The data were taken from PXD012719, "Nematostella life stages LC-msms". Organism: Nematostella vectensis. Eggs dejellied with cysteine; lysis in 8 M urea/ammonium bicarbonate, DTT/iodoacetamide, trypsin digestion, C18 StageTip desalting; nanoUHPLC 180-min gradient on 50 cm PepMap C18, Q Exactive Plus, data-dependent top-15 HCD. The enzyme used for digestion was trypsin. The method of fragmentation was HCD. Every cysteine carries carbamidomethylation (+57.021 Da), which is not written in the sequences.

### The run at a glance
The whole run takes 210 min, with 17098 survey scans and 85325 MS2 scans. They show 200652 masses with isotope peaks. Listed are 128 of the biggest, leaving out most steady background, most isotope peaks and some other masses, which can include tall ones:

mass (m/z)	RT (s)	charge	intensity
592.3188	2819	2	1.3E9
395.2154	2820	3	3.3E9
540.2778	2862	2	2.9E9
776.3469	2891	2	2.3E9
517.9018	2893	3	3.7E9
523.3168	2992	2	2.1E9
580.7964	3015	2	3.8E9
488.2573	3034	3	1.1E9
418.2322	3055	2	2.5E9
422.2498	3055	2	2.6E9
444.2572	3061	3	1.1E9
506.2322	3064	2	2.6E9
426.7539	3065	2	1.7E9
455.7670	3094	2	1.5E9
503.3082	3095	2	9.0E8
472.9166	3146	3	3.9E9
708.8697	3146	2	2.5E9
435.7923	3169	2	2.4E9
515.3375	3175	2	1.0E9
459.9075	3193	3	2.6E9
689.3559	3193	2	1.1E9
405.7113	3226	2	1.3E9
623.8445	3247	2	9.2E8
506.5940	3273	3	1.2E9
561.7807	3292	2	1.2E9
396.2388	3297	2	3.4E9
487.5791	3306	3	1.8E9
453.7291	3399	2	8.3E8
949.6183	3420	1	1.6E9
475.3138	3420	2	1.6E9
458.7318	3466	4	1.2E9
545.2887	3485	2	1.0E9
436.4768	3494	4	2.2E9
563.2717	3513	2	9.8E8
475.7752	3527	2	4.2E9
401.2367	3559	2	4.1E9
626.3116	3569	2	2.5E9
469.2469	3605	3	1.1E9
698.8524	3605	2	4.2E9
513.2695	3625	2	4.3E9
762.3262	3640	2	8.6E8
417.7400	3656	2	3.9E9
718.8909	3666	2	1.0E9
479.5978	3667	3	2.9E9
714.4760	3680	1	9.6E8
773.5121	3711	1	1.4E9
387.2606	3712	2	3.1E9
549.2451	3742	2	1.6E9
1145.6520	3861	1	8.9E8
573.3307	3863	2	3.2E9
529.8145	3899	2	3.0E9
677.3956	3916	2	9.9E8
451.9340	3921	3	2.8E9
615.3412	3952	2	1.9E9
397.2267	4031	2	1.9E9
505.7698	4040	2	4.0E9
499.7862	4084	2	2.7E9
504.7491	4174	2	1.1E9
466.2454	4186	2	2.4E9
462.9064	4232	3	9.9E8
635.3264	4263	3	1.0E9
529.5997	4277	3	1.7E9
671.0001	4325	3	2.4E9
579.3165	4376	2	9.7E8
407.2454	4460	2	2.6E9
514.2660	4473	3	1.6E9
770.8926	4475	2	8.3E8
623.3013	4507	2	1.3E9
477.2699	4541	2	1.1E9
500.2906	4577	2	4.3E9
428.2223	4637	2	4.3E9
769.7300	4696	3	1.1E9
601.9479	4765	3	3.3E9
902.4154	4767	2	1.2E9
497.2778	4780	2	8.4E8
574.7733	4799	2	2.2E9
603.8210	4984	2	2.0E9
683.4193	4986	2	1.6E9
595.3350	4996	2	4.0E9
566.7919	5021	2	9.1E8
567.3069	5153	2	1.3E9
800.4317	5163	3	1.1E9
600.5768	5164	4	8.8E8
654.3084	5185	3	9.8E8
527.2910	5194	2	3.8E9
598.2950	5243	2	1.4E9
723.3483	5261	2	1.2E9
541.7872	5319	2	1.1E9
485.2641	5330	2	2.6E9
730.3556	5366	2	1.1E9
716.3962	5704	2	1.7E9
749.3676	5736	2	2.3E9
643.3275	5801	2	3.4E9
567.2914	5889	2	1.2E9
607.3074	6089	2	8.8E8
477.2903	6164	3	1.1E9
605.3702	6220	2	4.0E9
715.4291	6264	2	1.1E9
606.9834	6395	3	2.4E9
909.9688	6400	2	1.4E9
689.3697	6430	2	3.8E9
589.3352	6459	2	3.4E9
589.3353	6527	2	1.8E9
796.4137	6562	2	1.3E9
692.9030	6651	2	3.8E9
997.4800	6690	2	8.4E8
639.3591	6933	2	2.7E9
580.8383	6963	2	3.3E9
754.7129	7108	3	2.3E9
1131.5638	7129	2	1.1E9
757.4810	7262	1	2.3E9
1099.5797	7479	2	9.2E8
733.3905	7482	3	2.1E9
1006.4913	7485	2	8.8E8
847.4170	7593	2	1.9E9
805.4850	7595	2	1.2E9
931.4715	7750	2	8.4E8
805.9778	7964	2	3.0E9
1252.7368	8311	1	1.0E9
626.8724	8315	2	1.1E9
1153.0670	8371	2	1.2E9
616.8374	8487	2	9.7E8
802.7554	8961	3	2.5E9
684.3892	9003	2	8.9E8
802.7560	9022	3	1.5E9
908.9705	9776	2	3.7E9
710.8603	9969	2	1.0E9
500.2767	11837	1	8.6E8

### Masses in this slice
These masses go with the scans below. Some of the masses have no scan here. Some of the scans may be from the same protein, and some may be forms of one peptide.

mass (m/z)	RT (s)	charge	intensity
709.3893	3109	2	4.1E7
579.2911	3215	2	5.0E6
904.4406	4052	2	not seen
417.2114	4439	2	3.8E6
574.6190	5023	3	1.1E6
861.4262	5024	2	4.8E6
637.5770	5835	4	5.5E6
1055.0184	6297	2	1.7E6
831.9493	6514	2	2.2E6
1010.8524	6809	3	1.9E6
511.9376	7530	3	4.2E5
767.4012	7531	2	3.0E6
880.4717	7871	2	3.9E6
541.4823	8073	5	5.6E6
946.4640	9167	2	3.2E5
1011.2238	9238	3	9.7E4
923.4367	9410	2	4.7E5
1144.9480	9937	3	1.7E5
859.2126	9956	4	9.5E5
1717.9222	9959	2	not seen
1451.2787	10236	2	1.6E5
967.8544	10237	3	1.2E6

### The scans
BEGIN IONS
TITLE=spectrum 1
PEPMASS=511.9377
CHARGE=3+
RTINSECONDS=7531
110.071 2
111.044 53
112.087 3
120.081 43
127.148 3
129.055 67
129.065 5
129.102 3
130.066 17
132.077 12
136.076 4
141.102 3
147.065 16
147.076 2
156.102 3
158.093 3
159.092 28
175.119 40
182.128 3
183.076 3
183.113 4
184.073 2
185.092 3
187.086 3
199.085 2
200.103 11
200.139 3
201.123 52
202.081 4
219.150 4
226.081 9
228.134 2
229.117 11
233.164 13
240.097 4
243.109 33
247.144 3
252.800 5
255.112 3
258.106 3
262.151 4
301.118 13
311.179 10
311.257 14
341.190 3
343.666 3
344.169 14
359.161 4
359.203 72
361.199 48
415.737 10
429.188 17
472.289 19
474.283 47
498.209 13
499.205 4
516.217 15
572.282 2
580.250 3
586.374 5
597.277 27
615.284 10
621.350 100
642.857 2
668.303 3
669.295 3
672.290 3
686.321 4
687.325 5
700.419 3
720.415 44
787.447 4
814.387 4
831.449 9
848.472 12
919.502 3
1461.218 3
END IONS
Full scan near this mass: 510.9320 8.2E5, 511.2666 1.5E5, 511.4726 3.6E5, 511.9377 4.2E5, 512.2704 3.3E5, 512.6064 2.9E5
Peak identities:
y1+ +R	175.12
y2+ +W	361.20
y3+ +I	474.28
y4+ +F	621.35
y4++	311.18
y5+ +V	720.42
y6+ +Q	848.47
y7+ +A	919.50
b2+ +NQ	243.11
b3+ +W	429.19
b4+ +S	516.22
b5+ +V	615.28
b6+ +A	686.32
b7+ +Q	814.39
y1-NH3+	158.09
y2-NH3+	344.17
y6-NH3+	831.45
b2-NH3+	226.08
b4-H2O+	498.21
b5-H2O+	597.28
b6-H2O+	668.30
b6-NH3+	669.30
internal AQ	200.10
internal QV-CO	200.14
internal VF-CO	219.15
internal QV	228.13
internal VF	247.14
Imm-R-NH3	112.09
Imm-F	120.08
Imm-W	159.09
Likeliest peptide: NQWSVAQVFIWR (confident, 99%)

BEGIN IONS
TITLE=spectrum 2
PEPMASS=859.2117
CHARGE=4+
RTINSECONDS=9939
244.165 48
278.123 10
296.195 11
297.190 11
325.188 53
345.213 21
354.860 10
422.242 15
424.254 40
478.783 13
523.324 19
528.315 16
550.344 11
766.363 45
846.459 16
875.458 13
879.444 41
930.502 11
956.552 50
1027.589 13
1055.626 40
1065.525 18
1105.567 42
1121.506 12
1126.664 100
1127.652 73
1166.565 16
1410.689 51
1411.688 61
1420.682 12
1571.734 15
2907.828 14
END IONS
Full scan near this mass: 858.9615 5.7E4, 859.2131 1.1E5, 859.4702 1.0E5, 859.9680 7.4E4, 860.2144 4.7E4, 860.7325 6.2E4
Peak identities:
y2+ +PK	244.17
y3+ +T	345.21
y6+ +EEY	766.36
y7+ +L	879.44
y8+ +W	1065.53
y9+ +T	1166.57
y11+ +PF	1410.69
y19++	1105.57
b7++	422.24
b8+ +L	956.55
b8++	478.78
b9+ +V	1055.63
b9++	528.32
b10+ +A	1126.66
internal VAPG	325.19
internal PGGIV	424.25
internal PGGIVV	523.32
y11+ isotope	1411.69
Likeliest peptide: FLDRLPTLVAPGGIVVLTCPFTWLEEYTPK selected as M+1 (fairly confident, 90%)

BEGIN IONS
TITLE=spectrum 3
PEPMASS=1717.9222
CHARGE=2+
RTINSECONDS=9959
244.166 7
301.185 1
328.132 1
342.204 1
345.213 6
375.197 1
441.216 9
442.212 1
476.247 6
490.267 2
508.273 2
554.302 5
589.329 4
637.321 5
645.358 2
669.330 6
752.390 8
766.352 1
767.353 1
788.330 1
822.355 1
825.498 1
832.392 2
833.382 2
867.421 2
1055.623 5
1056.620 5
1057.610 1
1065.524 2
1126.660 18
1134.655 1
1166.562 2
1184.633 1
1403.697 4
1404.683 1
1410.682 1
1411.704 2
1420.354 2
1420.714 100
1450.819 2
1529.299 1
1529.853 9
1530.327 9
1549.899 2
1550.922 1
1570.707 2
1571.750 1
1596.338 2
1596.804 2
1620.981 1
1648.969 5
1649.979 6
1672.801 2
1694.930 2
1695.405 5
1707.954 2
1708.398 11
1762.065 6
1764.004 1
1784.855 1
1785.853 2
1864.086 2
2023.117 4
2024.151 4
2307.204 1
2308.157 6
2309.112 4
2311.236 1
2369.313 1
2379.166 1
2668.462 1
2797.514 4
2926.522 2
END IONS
Peak identities:
y2+ +PK	244.17
y3+ +T	345.21
y4+ +Y	508.27
y5+ +E	637.32
y6+ +E	766.35
y8+ +WL	1065.52
y9+ +T	1166.56
y11+ +PF	1410.68
y12+ +C	1570.71
y14+ +LT	1784.86
y20+	2307.20
y27++	1529.30
b5+	645.36
b9+	1055.62
b10+ +A	1126.66
b14+	1450.82
b15+ +V	1549.90
b16+ +V	1648.97
b17+ +L	1762.07
b19+ +TC	2023.12
b22++ +PFT	1184.63
y4-H2O+	490.27
a16+	1620.98
p-NH3++	1708.40
y6+ isotope	767.35
b9+ isotope	1056.62
b16+ isotope	1649.98
y14+ isotope	1785.85
Likeliest peptide: FLDRLPTLVAPGGIVVLTCPFTWLEEYTPK selected as M+2 (confident, 99%)

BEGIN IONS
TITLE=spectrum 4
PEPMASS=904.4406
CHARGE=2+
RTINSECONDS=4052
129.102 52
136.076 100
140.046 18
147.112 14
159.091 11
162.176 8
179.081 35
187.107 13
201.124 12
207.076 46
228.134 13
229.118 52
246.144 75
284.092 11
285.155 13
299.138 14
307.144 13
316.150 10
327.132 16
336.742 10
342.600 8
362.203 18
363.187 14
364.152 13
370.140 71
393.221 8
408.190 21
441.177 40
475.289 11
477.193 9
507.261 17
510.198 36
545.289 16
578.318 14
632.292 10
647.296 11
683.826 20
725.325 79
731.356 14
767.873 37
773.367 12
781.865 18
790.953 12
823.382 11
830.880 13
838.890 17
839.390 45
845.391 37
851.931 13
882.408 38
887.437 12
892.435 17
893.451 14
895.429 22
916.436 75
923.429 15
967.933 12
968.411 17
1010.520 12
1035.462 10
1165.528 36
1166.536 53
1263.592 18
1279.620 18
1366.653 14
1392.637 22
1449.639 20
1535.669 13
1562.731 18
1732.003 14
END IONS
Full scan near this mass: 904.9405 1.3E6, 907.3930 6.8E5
Peak identities:
y2+ +NI	246.14
y5+ +EGI	545.29
y8+ +PSY	892.44
b7+	845.39
b8+ +A	916.44
b11+ +PSY	1263.59
b11++	632.29
b12+ +E	1392.64
b13+ +G	1449.64
b13++	725.33
b14+ +I	1562.73
b14++	781.87
b15++ +N	838.89
y2-H2O+	228.13
y2-NH3+	229.12
b14-NH3++	773.37
p-H2O++	895.43
internal GIN	285.16
internal PSYE	477.19
internal PSYEGI	647.30
Imm-Y	136.08
Likeliest peptide: KQSKEEDAPSYEGINI (fairly confident, 90%)

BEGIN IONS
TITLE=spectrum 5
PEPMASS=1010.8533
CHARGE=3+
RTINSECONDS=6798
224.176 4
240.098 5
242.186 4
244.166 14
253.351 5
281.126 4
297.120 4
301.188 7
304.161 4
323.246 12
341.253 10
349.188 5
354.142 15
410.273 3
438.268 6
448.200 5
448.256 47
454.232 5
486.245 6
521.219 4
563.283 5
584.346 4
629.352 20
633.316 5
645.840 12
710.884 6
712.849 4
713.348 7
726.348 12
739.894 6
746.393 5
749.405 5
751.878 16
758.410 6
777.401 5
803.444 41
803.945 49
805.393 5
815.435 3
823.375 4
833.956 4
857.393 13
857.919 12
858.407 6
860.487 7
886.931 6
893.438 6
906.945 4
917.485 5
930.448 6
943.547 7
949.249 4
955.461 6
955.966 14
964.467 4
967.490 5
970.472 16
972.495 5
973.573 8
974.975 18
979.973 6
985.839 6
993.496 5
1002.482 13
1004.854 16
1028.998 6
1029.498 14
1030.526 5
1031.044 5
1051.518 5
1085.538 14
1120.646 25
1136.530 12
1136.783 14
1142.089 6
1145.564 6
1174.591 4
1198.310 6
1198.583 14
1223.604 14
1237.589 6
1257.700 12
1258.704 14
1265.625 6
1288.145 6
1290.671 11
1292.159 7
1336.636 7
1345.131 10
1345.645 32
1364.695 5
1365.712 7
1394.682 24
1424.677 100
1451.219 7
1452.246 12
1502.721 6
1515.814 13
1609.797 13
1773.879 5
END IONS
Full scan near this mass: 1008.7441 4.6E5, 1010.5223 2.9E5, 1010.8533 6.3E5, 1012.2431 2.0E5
Peak identities:
y2+ +PK	244.17
y3+ +G	301.19
y4+ +F	448.26
y5+ +D	563.28
y6+ +Y	726.35
y7+ +M	857.39
y8+ +L	970.47
y10+ +EV	1198.58
y12+ +PE	1424.68
y12++	712.85
y14+ +GK	1609.80
y14++	805.39
y15++ +Y	886.93
y16++ +H	955.46
y17++ +F	1029.00
y18++ +L	1085.54
y19++ +L	1142.09
y20++ +Y	1223.60
y21++ +E	1288.15
y23++ +VN	1394.68
y24++ +L	1451.22
b2+ +KL	242.19
b3+ +V	341.25
b5+ +NE	584.35
b7+ +YL	860.49
b8+ +L	973.57
b9+ +F	1120.65
b10+ +H	1257.70
b10++	629.35
b11++ +Y	710.88
b13++ +GK	803.44
y9-H2O+	1051.52
y22-NH3++	1336.64
b2-H2O+	224.18
b3-H2O+	323.25
b4-NH3+	438.27
b16-NH3++	972.50
p-NH3+++	1004.85
internal YGK	349.19
internal FHY	448.20
internal HYGK	486.25
y12++ isotope	713.35
b13++ isotope	803.95
y16++ isotope	955.97
y17++ isotope	1029.50
b10+ isotope	1258.70
Likeliest peptide: KLVNEYLLFHYGKPEEVLMYDFGPK selected as M+1 (confident, 99%)

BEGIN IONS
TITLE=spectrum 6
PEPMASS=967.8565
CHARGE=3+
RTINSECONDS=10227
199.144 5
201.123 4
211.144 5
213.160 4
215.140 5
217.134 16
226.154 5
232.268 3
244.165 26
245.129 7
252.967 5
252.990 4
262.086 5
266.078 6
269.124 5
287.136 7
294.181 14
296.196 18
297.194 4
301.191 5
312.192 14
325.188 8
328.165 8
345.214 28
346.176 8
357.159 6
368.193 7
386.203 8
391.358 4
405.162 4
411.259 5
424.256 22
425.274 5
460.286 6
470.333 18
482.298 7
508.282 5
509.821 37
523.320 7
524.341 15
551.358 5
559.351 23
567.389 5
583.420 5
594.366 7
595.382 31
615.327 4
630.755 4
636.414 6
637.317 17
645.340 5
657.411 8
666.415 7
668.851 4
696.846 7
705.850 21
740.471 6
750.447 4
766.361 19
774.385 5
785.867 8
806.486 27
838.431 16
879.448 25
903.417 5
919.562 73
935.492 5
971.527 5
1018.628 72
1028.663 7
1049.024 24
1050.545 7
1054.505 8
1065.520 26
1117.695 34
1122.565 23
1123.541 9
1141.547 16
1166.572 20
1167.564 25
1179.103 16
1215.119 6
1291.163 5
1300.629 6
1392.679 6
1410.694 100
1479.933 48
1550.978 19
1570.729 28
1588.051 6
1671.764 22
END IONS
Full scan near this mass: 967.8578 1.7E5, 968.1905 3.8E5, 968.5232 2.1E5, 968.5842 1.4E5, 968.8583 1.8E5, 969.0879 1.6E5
Peak identities:
y2+ +PK	244.17
y3+ +T	345.21
y4+ +Y	508.28
y5+ +E	637.32
y6+ +E	766.36
y7+ +L	879.45
y8+ +W	1065.52
y9+ +T	1166.57
y11+ +PF	1410.69
y11++	705.85
y12+ +C	1570.73
y12++	785.87
y13+ +T	1671.76
b2+ +LP	211.14
b3+ +T	312.19
b4+ +L	425.27
b5+ +V	524.34
b6+ +A	595.38
b9+ +PGG	806.49
b10+ +I	919.56
b11+ +V	1018.63
b12+ +V	1117.70
y2-H2O+	226.15
y11-H2O+	1392.68
y11-H2O++	696.85
b3-H2O+	294.18
a6+	567.39
internal VV	199.14
internal LV	213.16
internal TL	215.14
internal PF-CO	217.13
internal PF	245.13
internal TC	262.09
internal VAPG	325.19
internal PFT-H2O	328.17
internal PFT	346.18
internal PTLV	411.26
internal PGGIV	424.26
internal PTLVA	482.30
internal PGGIVV	523.32
internal PFTWL	645.34
internal PFTWLE	774.39
Likeliest peptide: LPTLVAPGGIVVLTCPFTWLEEYTPK (confident, 99%)
Probable second peptide in the scan: ANTVAPLQIVQAFLPLLK (2+, m/z 968.58): b3+ 287.14, b4+ 386.20, y4+ 470.33, y5+ 583.42, y13+ 1479.93

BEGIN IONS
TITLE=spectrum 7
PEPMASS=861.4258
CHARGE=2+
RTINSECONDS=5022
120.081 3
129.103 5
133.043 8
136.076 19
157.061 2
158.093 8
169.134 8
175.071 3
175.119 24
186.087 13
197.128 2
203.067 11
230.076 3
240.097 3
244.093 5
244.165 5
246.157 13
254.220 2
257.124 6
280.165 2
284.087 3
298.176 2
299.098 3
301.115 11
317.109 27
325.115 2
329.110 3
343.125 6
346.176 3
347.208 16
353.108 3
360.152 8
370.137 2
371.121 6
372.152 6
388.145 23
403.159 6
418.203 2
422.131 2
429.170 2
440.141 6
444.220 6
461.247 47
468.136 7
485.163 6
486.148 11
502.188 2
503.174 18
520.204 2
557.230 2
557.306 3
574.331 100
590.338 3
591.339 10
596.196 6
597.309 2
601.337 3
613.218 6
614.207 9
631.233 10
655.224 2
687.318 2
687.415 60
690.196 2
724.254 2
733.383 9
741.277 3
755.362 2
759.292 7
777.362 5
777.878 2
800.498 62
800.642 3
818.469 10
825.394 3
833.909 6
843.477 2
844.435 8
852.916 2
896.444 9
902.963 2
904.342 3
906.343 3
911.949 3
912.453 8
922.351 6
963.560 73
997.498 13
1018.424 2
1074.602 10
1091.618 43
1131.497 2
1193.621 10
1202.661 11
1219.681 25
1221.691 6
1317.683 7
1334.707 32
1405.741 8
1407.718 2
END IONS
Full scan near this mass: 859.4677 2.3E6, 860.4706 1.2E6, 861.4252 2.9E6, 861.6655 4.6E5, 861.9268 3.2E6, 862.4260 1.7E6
Peak identities:
y1+ +R	175.12
y2+ +A	246.16
y3+ +T	347.21
y4+ +N	461.25
y5+ +L	574.33
y6+ +I	687.42
y7+ +L	800.50
y8+ +Y	963.56
y9+ +Q	1091.62
y10+ +Q	1219.68
y11+ +D	1334.71
y12+ +A	1405.74
b2+ +SD	203.07
b3+ +N	317.11
b4+ +A	388.15
b5+ +D	503.17
b6+ +Q	631.23
b7+ +Q	759.29
b8+ +Y	922.35
y1-NH3+	158.09
y4-NH3+	444.22
y5-NH3+	557.31
y9-NH3+	1074.60
y10-NH3+	1202.66
y10-H2O++	601.34
y11-NH3+	1317.68
b3-H2O+	299.10
b4-H2O+	370.14
b4-NH3+	371.12
b5-H2O+	485.16
b5-NH3+	486.15
b6-H2O+	613.22
b6-NH3+	614.21
b7-H2O+	741.28
b8-H2O+	904.34
b10-NH3+	1131.50
a2+	175.07
a4+	360.15
p-NH3++	852.92
internal NA	186.09
internal DN	230.08
internal DQ	244.09
internal QQ	257.12
internal DNA	301.12
internal DQQ	372.15
internal NADQ	429.17
Imm-Y	136.08
Likeliest peptide: SDNADQQYLILNTAR (confident, 99%)

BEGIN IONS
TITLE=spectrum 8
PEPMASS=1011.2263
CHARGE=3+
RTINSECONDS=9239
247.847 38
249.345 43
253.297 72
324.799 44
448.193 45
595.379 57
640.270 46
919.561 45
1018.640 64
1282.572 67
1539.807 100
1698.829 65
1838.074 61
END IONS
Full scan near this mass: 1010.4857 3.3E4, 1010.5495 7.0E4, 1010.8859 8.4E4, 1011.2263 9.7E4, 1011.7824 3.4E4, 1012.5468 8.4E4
Peak identities:
y13+	1698.83
b6+	595.38
b10+	919.56
b11+ +V	1018.64
Likeliest peptide: LPTLVAPGGIVVLTCPFTWLEEYTPKK selected as M+2 (tentative, 60%)

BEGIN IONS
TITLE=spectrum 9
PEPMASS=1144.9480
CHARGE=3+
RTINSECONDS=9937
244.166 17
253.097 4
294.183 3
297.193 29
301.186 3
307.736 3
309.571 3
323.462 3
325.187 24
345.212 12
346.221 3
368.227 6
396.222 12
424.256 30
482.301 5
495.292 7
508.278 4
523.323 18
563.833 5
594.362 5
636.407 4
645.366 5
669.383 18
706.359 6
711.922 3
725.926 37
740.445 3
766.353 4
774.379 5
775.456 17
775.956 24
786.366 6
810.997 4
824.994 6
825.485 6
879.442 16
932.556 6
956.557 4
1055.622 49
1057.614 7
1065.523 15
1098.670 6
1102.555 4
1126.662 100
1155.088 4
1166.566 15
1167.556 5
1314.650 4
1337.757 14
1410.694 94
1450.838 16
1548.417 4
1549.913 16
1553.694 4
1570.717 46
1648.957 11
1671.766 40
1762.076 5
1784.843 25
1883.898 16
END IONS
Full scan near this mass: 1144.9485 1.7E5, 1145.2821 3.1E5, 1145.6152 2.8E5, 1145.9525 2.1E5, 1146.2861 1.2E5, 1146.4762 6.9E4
Relative to scan 6, the neutral mass is about 531.27 Da heavier. Shared peaks include that scan's y4+, y6+, y7+, y8+, y9+, y11+, y12+ and y13+. Shifted by that mass: that scan's b4+ to 956.56 (b8+ here), b5+ to 1055.62 (b9+ here), b6+ to 1126.66 (b10+ here), b9+ to 1337.76 (b13+ here), b10+ to 1450.84 (b14+ here).
Peak identities:
y2+ +PK	244.17
y3+ +T	345.21
y4+ +Y	508.28
y6+ +EE	766.35
y7+ +L	879.44
y8+ +W	1065.52
y9+ +T	1166.57
y11+ +PF	1410.69
y12+ +C	1570.72
y13+ +T	1671.77
y14+ +L	1784.84
y15+ +V	1883.90
b5+	645.37
b8+ +PTL	956.56
b9+ +V	1055.62
b10+ +A	1126.66
b10++	563.83
b13+ +PGG	1337.76
b13++	669.38
b14+ +I	1450.84
b14++	725.93
b15+ +V	1549.91
b15++	775.46
b16+ +V	1648.96
b16++	824.99
b17+ +L	1762.08
y12-NH3+	1553.69
a10+	1098.67
internal VAPG	325.19
internal PGGIV	424.26
internal PGGIVV	523.32
internal PFTWLE	774.38
b15++ isotope	775.96
Likeliest peptide: FLDRLPTLVAPGGIVVLTCPFTWLEEYTPK (confident, 99%)

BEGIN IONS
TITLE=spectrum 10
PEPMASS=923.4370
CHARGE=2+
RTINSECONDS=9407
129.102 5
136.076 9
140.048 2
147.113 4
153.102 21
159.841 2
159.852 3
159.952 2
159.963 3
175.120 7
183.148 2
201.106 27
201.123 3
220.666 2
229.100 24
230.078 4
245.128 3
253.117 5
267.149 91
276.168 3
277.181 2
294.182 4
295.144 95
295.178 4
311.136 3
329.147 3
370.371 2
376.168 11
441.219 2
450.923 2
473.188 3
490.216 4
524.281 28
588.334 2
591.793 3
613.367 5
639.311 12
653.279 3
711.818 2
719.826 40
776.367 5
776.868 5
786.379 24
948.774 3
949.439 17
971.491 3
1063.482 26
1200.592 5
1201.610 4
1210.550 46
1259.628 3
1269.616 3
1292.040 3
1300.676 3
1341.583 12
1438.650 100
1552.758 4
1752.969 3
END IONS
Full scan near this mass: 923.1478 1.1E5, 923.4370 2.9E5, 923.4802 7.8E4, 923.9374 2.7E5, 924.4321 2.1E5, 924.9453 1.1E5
Peak identities:
y1+ +R	175.12
y2+ +T	276.17
y4+ +FT	524.28
y5+ +D	639.31
y6+ +F	786.38
y7+ +Y	949.44
y8+ +N	1063.48
y9+ +F	1210.55
y10+ +M	1341.58
y11+ +P	1438.65
y11++	719.83
y12++ +I	776.37
b2+ +FF	295.14
a2+	267.15
internal PM-CO	201.11
internal PM	229.10
internal YF	311.14
internal PMF	376.17
internal PMFNY	653.28
Imm-Y	136.08
y12++ isotope	776.87
Likeliest peptide: FFIPMFNYFDFTTR (confident, 99%)

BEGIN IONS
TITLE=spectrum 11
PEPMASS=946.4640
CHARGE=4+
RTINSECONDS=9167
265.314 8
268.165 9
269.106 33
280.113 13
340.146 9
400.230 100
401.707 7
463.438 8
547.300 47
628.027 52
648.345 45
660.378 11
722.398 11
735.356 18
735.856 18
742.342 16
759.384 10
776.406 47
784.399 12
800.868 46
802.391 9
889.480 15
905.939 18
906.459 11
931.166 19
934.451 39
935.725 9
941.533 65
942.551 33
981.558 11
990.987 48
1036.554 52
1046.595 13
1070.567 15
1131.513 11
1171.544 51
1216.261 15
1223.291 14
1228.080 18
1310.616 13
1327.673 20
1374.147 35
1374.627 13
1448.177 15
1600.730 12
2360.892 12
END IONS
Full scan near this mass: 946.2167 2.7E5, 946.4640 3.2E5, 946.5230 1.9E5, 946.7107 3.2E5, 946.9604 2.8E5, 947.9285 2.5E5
Peak identities:
y3+ +PQR	400.23
y4+ +F	547.30
y5+ +T	648.35
y6+ +Q	776.41
y7+ +I	889.48
y8+ +F	1036.55
y10+ +YQ	1327.67
b2+ +MH	269.11
b3+ +A	340.15
b14++	735.36
b15+ +M	1600.73
b15++	800.87
b17++ +PL	905.94
b18++ +G	934.45
b19++ +L	990.99
b22++ +MDD	1171.54
b23++ +I	1228.08
y6-NH3+	759.38
internal PLG	268.17
b14++ isotope	735.86
Likeliest peptide: MHAAYVRPGGVSQDMPLGLMDDIYQFIQTFPQR selected as M+1 (fairly confident, 90%)

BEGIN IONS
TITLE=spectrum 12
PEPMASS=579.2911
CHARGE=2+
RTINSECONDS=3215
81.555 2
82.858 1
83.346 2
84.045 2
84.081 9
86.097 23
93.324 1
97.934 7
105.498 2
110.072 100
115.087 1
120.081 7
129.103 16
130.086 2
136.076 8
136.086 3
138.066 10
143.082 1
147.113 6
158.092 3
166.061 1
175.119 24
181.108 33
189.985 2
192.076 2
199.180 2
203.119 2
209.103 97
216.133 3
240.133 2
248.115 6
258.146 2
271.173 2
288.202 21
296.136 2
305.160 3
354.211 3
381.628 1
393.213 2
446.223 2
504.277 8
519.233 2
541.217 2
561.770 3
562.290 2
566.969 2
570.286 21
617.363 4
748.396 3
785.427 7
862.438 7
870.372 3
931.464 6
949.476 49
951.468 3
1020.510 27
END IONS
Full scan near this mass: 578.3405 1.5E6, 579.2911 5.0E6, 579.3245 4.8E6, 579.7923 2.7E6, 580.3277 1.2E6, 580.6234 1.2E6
Peak identities:
y1+ +R	175.12
y2+ +L	288.20
y4+ +SE	504.28
y5+ +L	617.36
y6+ +M	748.40
y7+ +N	862.44
y8+ +S	949.48
y9+ +A	1020.51
b2+ +HA	209.10
b3+ +S	296.14
b5+ +NM	541.22
b8+ +LSE	870.37
y1-NH3+	158.09
y2-NH3+	271.17
y8-H2O+	931.46
a2+	181.11
p-H2O++	570.29
Imm-E-H2O	84.05
Imm-L/I	86.10
Imm-H	110.07
Likeliest peptide: HASNMLSELR (confident, 99%)

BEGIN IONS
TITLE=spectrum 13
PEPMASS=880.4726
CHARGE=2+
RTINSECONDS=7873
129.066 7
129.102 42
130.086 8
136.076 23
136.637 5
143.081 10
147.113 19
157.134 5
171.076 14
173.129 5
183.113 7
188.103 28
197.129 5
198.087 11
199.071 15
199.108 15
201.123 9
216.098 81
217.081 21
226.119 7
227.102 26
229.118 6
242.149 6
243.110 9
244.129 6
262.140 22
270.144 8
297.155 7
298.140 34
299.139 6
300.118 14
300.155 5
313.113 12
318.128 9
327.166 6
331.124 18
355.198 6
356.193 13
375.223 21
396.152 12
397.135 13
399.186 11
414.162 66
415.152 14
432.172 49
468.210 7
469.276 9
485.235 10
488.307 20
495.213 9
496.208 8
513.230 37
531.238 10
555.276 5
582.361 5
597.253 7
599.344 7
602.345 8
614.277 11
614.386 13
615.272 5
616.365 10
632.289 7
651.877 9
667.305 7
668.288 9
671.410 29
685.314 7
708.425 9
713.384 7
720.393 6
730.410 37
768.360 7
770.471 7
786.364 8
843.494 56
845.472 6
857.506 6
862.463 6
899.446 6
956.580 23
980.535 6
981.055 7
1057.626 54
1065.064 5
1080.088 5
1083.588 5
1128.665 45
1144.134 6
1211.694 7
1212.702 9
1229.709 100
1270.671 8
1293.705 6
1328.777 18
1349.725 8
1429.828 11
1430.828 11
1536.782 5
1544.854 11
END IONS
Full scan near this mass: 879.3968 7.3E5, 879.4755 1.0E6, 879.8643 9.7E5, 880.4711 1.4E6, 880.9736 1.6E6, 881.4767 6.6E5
Peak identities:
y1+ +K	147.11
y2+ +D	262.14
y3+ +L	375.22
y4+ +L	488.31
y5+ +Q	616.37
y6+ +N	730.41
y7+ +L	843.49
y8+ +I	956.58
y9+ +T	1057.63
y10+ +A	1128.67
y11+ +T	1229.71
y12+ +V	1328.78
y13+ +T	1429.83
y14+ +D	1544.85
b2+ +NT	216.10
b3+ +D	331.12
b4+ +T	432.17
b5+ +V	531.24
b6+ +T	632.29
y1-H2O+	129.10
y1-NH3+	130.09
y2-H2O+	244.13
y5-NH3+	599.34
y6-NH3+	713.38
y11-H2O+	1211.69
b2-H2O+	198.09
b2-NH3+	199.07
b3-H2O+	313.11
b4-H2O+	414.16
b5-H2O+	513.23
b6-H2O+	614.28
b7-H2O+	685.31
b8-H2O+	786.36
b9-H2O+	899.45
a2+	188.10
internal TV-CO	173.13
internal TV-H2O	183.11
internal TV	201.12
internal TD	217.08
internal LD	229.12
internal QL	242.15
internal NQ	243.11
internal TDT-H2O	300.12
internal TDT	318.13
internal LNQ	356.19
internal ILNQ	469.28
y11-H2O+ isotope	1212.70
y13+ isotope	1430.83
Likeliest peptide: NTDTVTATILNQLLDK (confident, 99%)

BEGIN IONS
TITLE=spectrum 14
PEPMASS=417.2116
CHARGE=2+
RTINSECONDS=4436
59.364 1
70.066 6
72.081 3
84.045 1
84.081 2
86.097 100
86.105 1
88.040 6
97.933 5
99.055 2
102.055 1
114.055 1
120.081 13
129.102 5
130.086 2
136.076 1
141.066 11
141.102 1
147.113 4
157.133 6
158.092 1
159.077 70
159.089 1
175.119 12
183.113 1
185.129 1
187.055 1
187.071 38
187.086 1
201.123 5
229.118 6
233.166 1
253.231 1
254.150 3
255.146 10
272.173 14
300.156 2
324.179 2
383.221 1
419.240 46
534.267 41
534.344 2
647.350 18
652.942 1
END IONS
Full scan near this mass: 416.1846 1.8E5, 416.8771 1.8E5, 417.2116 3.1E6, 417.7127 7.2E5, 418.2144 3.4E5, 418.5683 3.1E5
Peak identities:
y1+ +R	175.12
y2+ +P	272.17
y3+ +F	419.24
y4+ +D	534.27
y5+ +L	647.35
y5++	324.18
b2+ +DA	187.07
b3+ +L	300.16
y1-NH3+	158.09
y2-NH3+	255.15
a1+	88.04
a2+	159.08
internal AL-CO	157.13
internal AL	185.13
internal LD-CO	201.12
internal LD	229.12
Imm-P	70.07
Imm-L/I	86.10
Imm-F	120.08
Likeliest peptide: DALDFPR (confident, 99%)

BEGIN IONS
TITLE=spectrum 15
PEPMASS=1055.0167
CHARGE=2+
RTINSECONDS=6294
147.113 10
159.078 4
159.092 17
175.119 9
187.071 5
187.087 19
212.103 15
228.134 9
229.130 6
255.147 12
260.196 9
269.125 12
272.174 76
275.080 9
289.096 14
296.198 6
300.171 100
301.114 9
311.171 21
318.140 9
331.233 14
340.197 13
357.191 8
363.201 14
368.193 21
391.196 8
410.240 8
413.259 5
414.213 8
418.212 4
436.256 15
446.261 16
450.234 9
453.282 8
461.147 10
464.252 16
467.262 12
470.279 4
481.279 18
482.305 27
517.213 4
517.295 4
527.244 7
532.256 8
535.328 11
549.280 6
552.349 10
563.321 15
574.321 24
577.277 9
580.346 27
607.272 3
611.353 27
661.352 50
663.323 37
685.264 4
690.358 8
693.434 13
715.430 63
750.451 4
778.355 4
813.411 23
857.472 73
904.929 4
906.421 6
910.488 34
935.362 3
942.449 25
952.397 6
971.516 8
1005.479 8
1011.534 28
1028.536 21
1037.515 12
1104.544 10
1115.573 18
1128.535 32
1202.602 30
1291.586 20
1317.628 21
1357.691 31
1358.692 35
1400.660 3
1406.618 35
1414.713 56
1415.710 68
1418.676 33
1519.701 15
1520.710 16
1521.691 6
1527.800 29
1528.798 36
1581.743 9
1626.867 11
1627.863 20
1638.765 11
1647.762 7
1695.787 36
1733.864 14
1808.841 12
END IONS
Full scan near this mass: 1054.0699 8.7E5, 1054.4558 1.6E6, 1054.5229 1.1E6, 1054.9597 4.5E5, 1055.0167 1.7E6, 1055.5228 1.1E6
Peak identities:
y1+ +K	147.11
y2+ +L	260.20
y3+ +A	331.23
y4+ +D	446.26
y5+ +A	517.30
y6+ +G	574.32
y7+ +S	661.35
y9+ +PV	857.47
y10+ +N	971.52
y11+ +G	1028.54
y12+ +S	1115.57
y13+ +S	1202.60
y14+ +D	1317.63
y15+ +T	1418.68
y16+ +Y	1581.74
y17+ +G	1638.77
y18+ +G	1695.79
y19+ +L	1808.84
y19++	904.93
b2+ +LW	300.17
b3+ +L	413.26
b4+ +G	470.28
b6+ +GY	690.36
y12-H2O++	549.28
y15-H2O+	1400.66
a2+	272.17
internal LGG	228.13
internal GNP	269.13
internal NPV	311.17
internal WLG	357.19
internal GNPV	368.19
internal LGGY	391.20
internal WLGG	414.21
internal PVSGAD	527.24
Imm-W	159.09
Likeliest peptide: LWLGGYTDSSGNPVSGADALK selected as M+1 (confident, 99%)

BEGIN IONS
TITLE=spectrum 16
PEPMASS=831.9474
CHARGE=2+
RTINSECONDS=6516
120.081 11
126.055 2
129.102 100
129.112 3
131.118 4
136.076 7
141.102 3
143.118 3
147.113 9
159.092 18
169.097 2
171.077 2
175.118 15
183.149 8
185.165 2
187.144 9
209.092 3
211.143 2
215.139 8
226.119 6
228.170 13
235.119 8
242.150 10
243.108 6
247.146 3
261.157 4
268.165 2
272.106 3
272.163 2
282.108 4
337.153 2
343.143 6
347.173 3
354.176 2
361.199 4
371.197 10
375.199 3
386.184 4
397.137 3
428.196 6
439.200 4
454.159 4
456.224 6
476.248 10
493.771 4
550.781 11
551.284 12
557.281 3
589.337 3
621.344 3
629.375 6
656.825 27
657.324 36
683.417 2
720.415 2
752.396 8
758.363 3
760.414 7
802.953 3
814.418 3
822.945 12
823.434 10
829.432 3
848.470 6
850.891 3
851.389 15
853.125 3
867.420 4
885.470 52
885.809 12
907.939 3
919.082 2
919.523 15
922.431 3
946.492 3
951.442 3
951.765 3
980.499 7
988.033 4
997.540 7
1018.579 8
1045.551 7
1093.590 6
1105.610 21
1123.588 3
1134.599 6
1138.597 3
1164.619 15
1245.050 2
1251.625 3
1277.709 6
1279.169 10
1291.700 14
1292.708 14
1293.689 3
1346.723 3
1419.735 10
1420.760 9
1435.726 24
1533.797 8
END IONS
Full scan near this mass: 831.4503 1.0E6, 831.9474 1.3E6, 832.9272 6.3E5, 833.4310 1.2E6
Peak identities:
y1+ +R	175.12
y2+ +W	361.20
y4+ +FI	621.34
y5+ +V	720.42
y6+ +Q	848.47
y7+ +A	919.52
y8+ +V	1018.58
y9+ +S	1105.61
y10+ +W	1291.70
y11+ +Q	1419.74
y12+ +N	1533.80
b3+ +KNQ	371.20
b4+ +W	557.28
b7+ +SVA	814.42
b2-NH3+	226.12
b3-NH3+	354.18
p-NH3++	822.95
internal QVF	375.20
Imm-F	120.08
Imm-R	129.11
Imm-W	159.09
y10+ isotope	1292.71
Likeliest peptide: KNQWSVAQVFIWR selected as M+1 (confident, 99%)

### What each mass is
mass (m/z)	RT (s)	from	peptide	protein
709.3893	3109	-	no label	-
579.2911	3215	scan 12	HASNMLSELR	Vacuolar protein sorting-associated protein 35 (A7RRD4)
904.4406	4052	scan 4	KQSKEEDAPSYEGINI	Vacuolar protein sorting-associated protein 35 (A7RRD4)
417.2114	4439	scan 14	DALDFPR	Methyltransferase type 11 domain-containing protein (A7RJ18)
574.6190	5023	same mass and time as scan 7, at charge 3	SDNADQQYLILNTAR	Vacuolar protein sorting-associated protein 35 (A7RRD4)
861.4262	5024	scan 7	SDNADQQYLILNTAR	Vacuolar protein sorting-associated protein 35 (A7RRD4)
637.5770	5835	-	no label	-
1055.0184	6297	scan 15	LWLGGYTDSSGNPVSGADALK selected as M+1	Methyltransferase type 11 domain-containing protein (A7RJ18)
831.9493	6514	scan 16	KNQWSVAQVFIWR selected as M+1	Methyltransferase type 11 domain-containing protein (A7RJ18)
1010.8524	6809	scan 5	KLVNEYLLFHYGKPEEVLMYDFGPK selected as M+1	Methyltransferase type 11 domain-containing protein (A7RJ18)
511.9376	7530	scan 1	NQWSVAQVFIWR	Methyltransferase type 11 domain-containing protein (A7RJ18)
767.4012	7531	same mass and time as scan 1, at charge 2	NQWSVAQVFIWR	Methyltransferase type 11 domain-containing protein (A7RJ18)
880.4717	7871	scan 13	NTDTVTATILNQLLDK	Vacuolar protein sorting-associated protein 35 (A7RRD4)
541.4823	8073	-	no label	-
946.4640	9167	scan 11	MHAAYVRPGGVSQDMPLGLMDDIYQFIQTFPQR selected as M+1	Complex I-49kD (A7SAD2)
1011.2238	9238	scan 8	LPTLVAPGGIVVLTCPFTWLEEYTPKK selected as M+2 (uncertain)	Methyltransferase type 11 domain-containing protein (A7RJ18), if the peptide is right
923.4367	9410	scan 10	FFIPMFNYFDFTTR	Vacuolar protein sorting-associated protein 35 (A7RRD4)
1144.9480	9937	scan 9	FLDRLPTLVAPGGIVVLTCPFTWLEEYTPK	Methyltransferase type 11 domain-containing protein (A7RJ18)
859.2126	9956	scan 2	FLDRLPTLVAPGGIVVLTCPFTWLEEYTPK selected as M+1	Methyltransferase type 11 domain-containing protein (A7RJ18)
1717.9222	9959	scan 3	FLDRLPTLVAPGGIVVLTCPFTWLEEYTPK selected as M+2	Methyltransferase type 11 domain-containing protein (A7RJ18)
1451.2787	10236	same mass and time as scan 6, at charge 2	LPTLVAPGGIVVLTCPFTWLEEYTPK	Methyltransferase type 11 domain-containing protein (A7RJ18)
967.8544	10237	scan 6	LPTLVAPGGIVVLTCPFTWLEEYTPK	Methyltransferase type 11 domain-containing protein (A7RJ18)

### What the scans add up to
- Scans 1, 2, 3, 5, 6, 9, 14, 15 and 16: 7 peptides of Methyltransferase type 11 domain-containing protein (NEMVEDRAFT_v1g178601, A7RJ18). These scans cover residues 39-70, 193-222, 224-244 and 269-281 of its 290 residues. Scan 8 may belong here too.
- Scans 4, 7, 10, 12 and 13: 5 peptides of Vacuolar protein sorting-associated protein 35 (NEMVEDRAFT_v1g161846, A7RRD4). These scans cover residues 16-25, 392-405, 472-486, 706-721 and 753-768 of its 768 residues.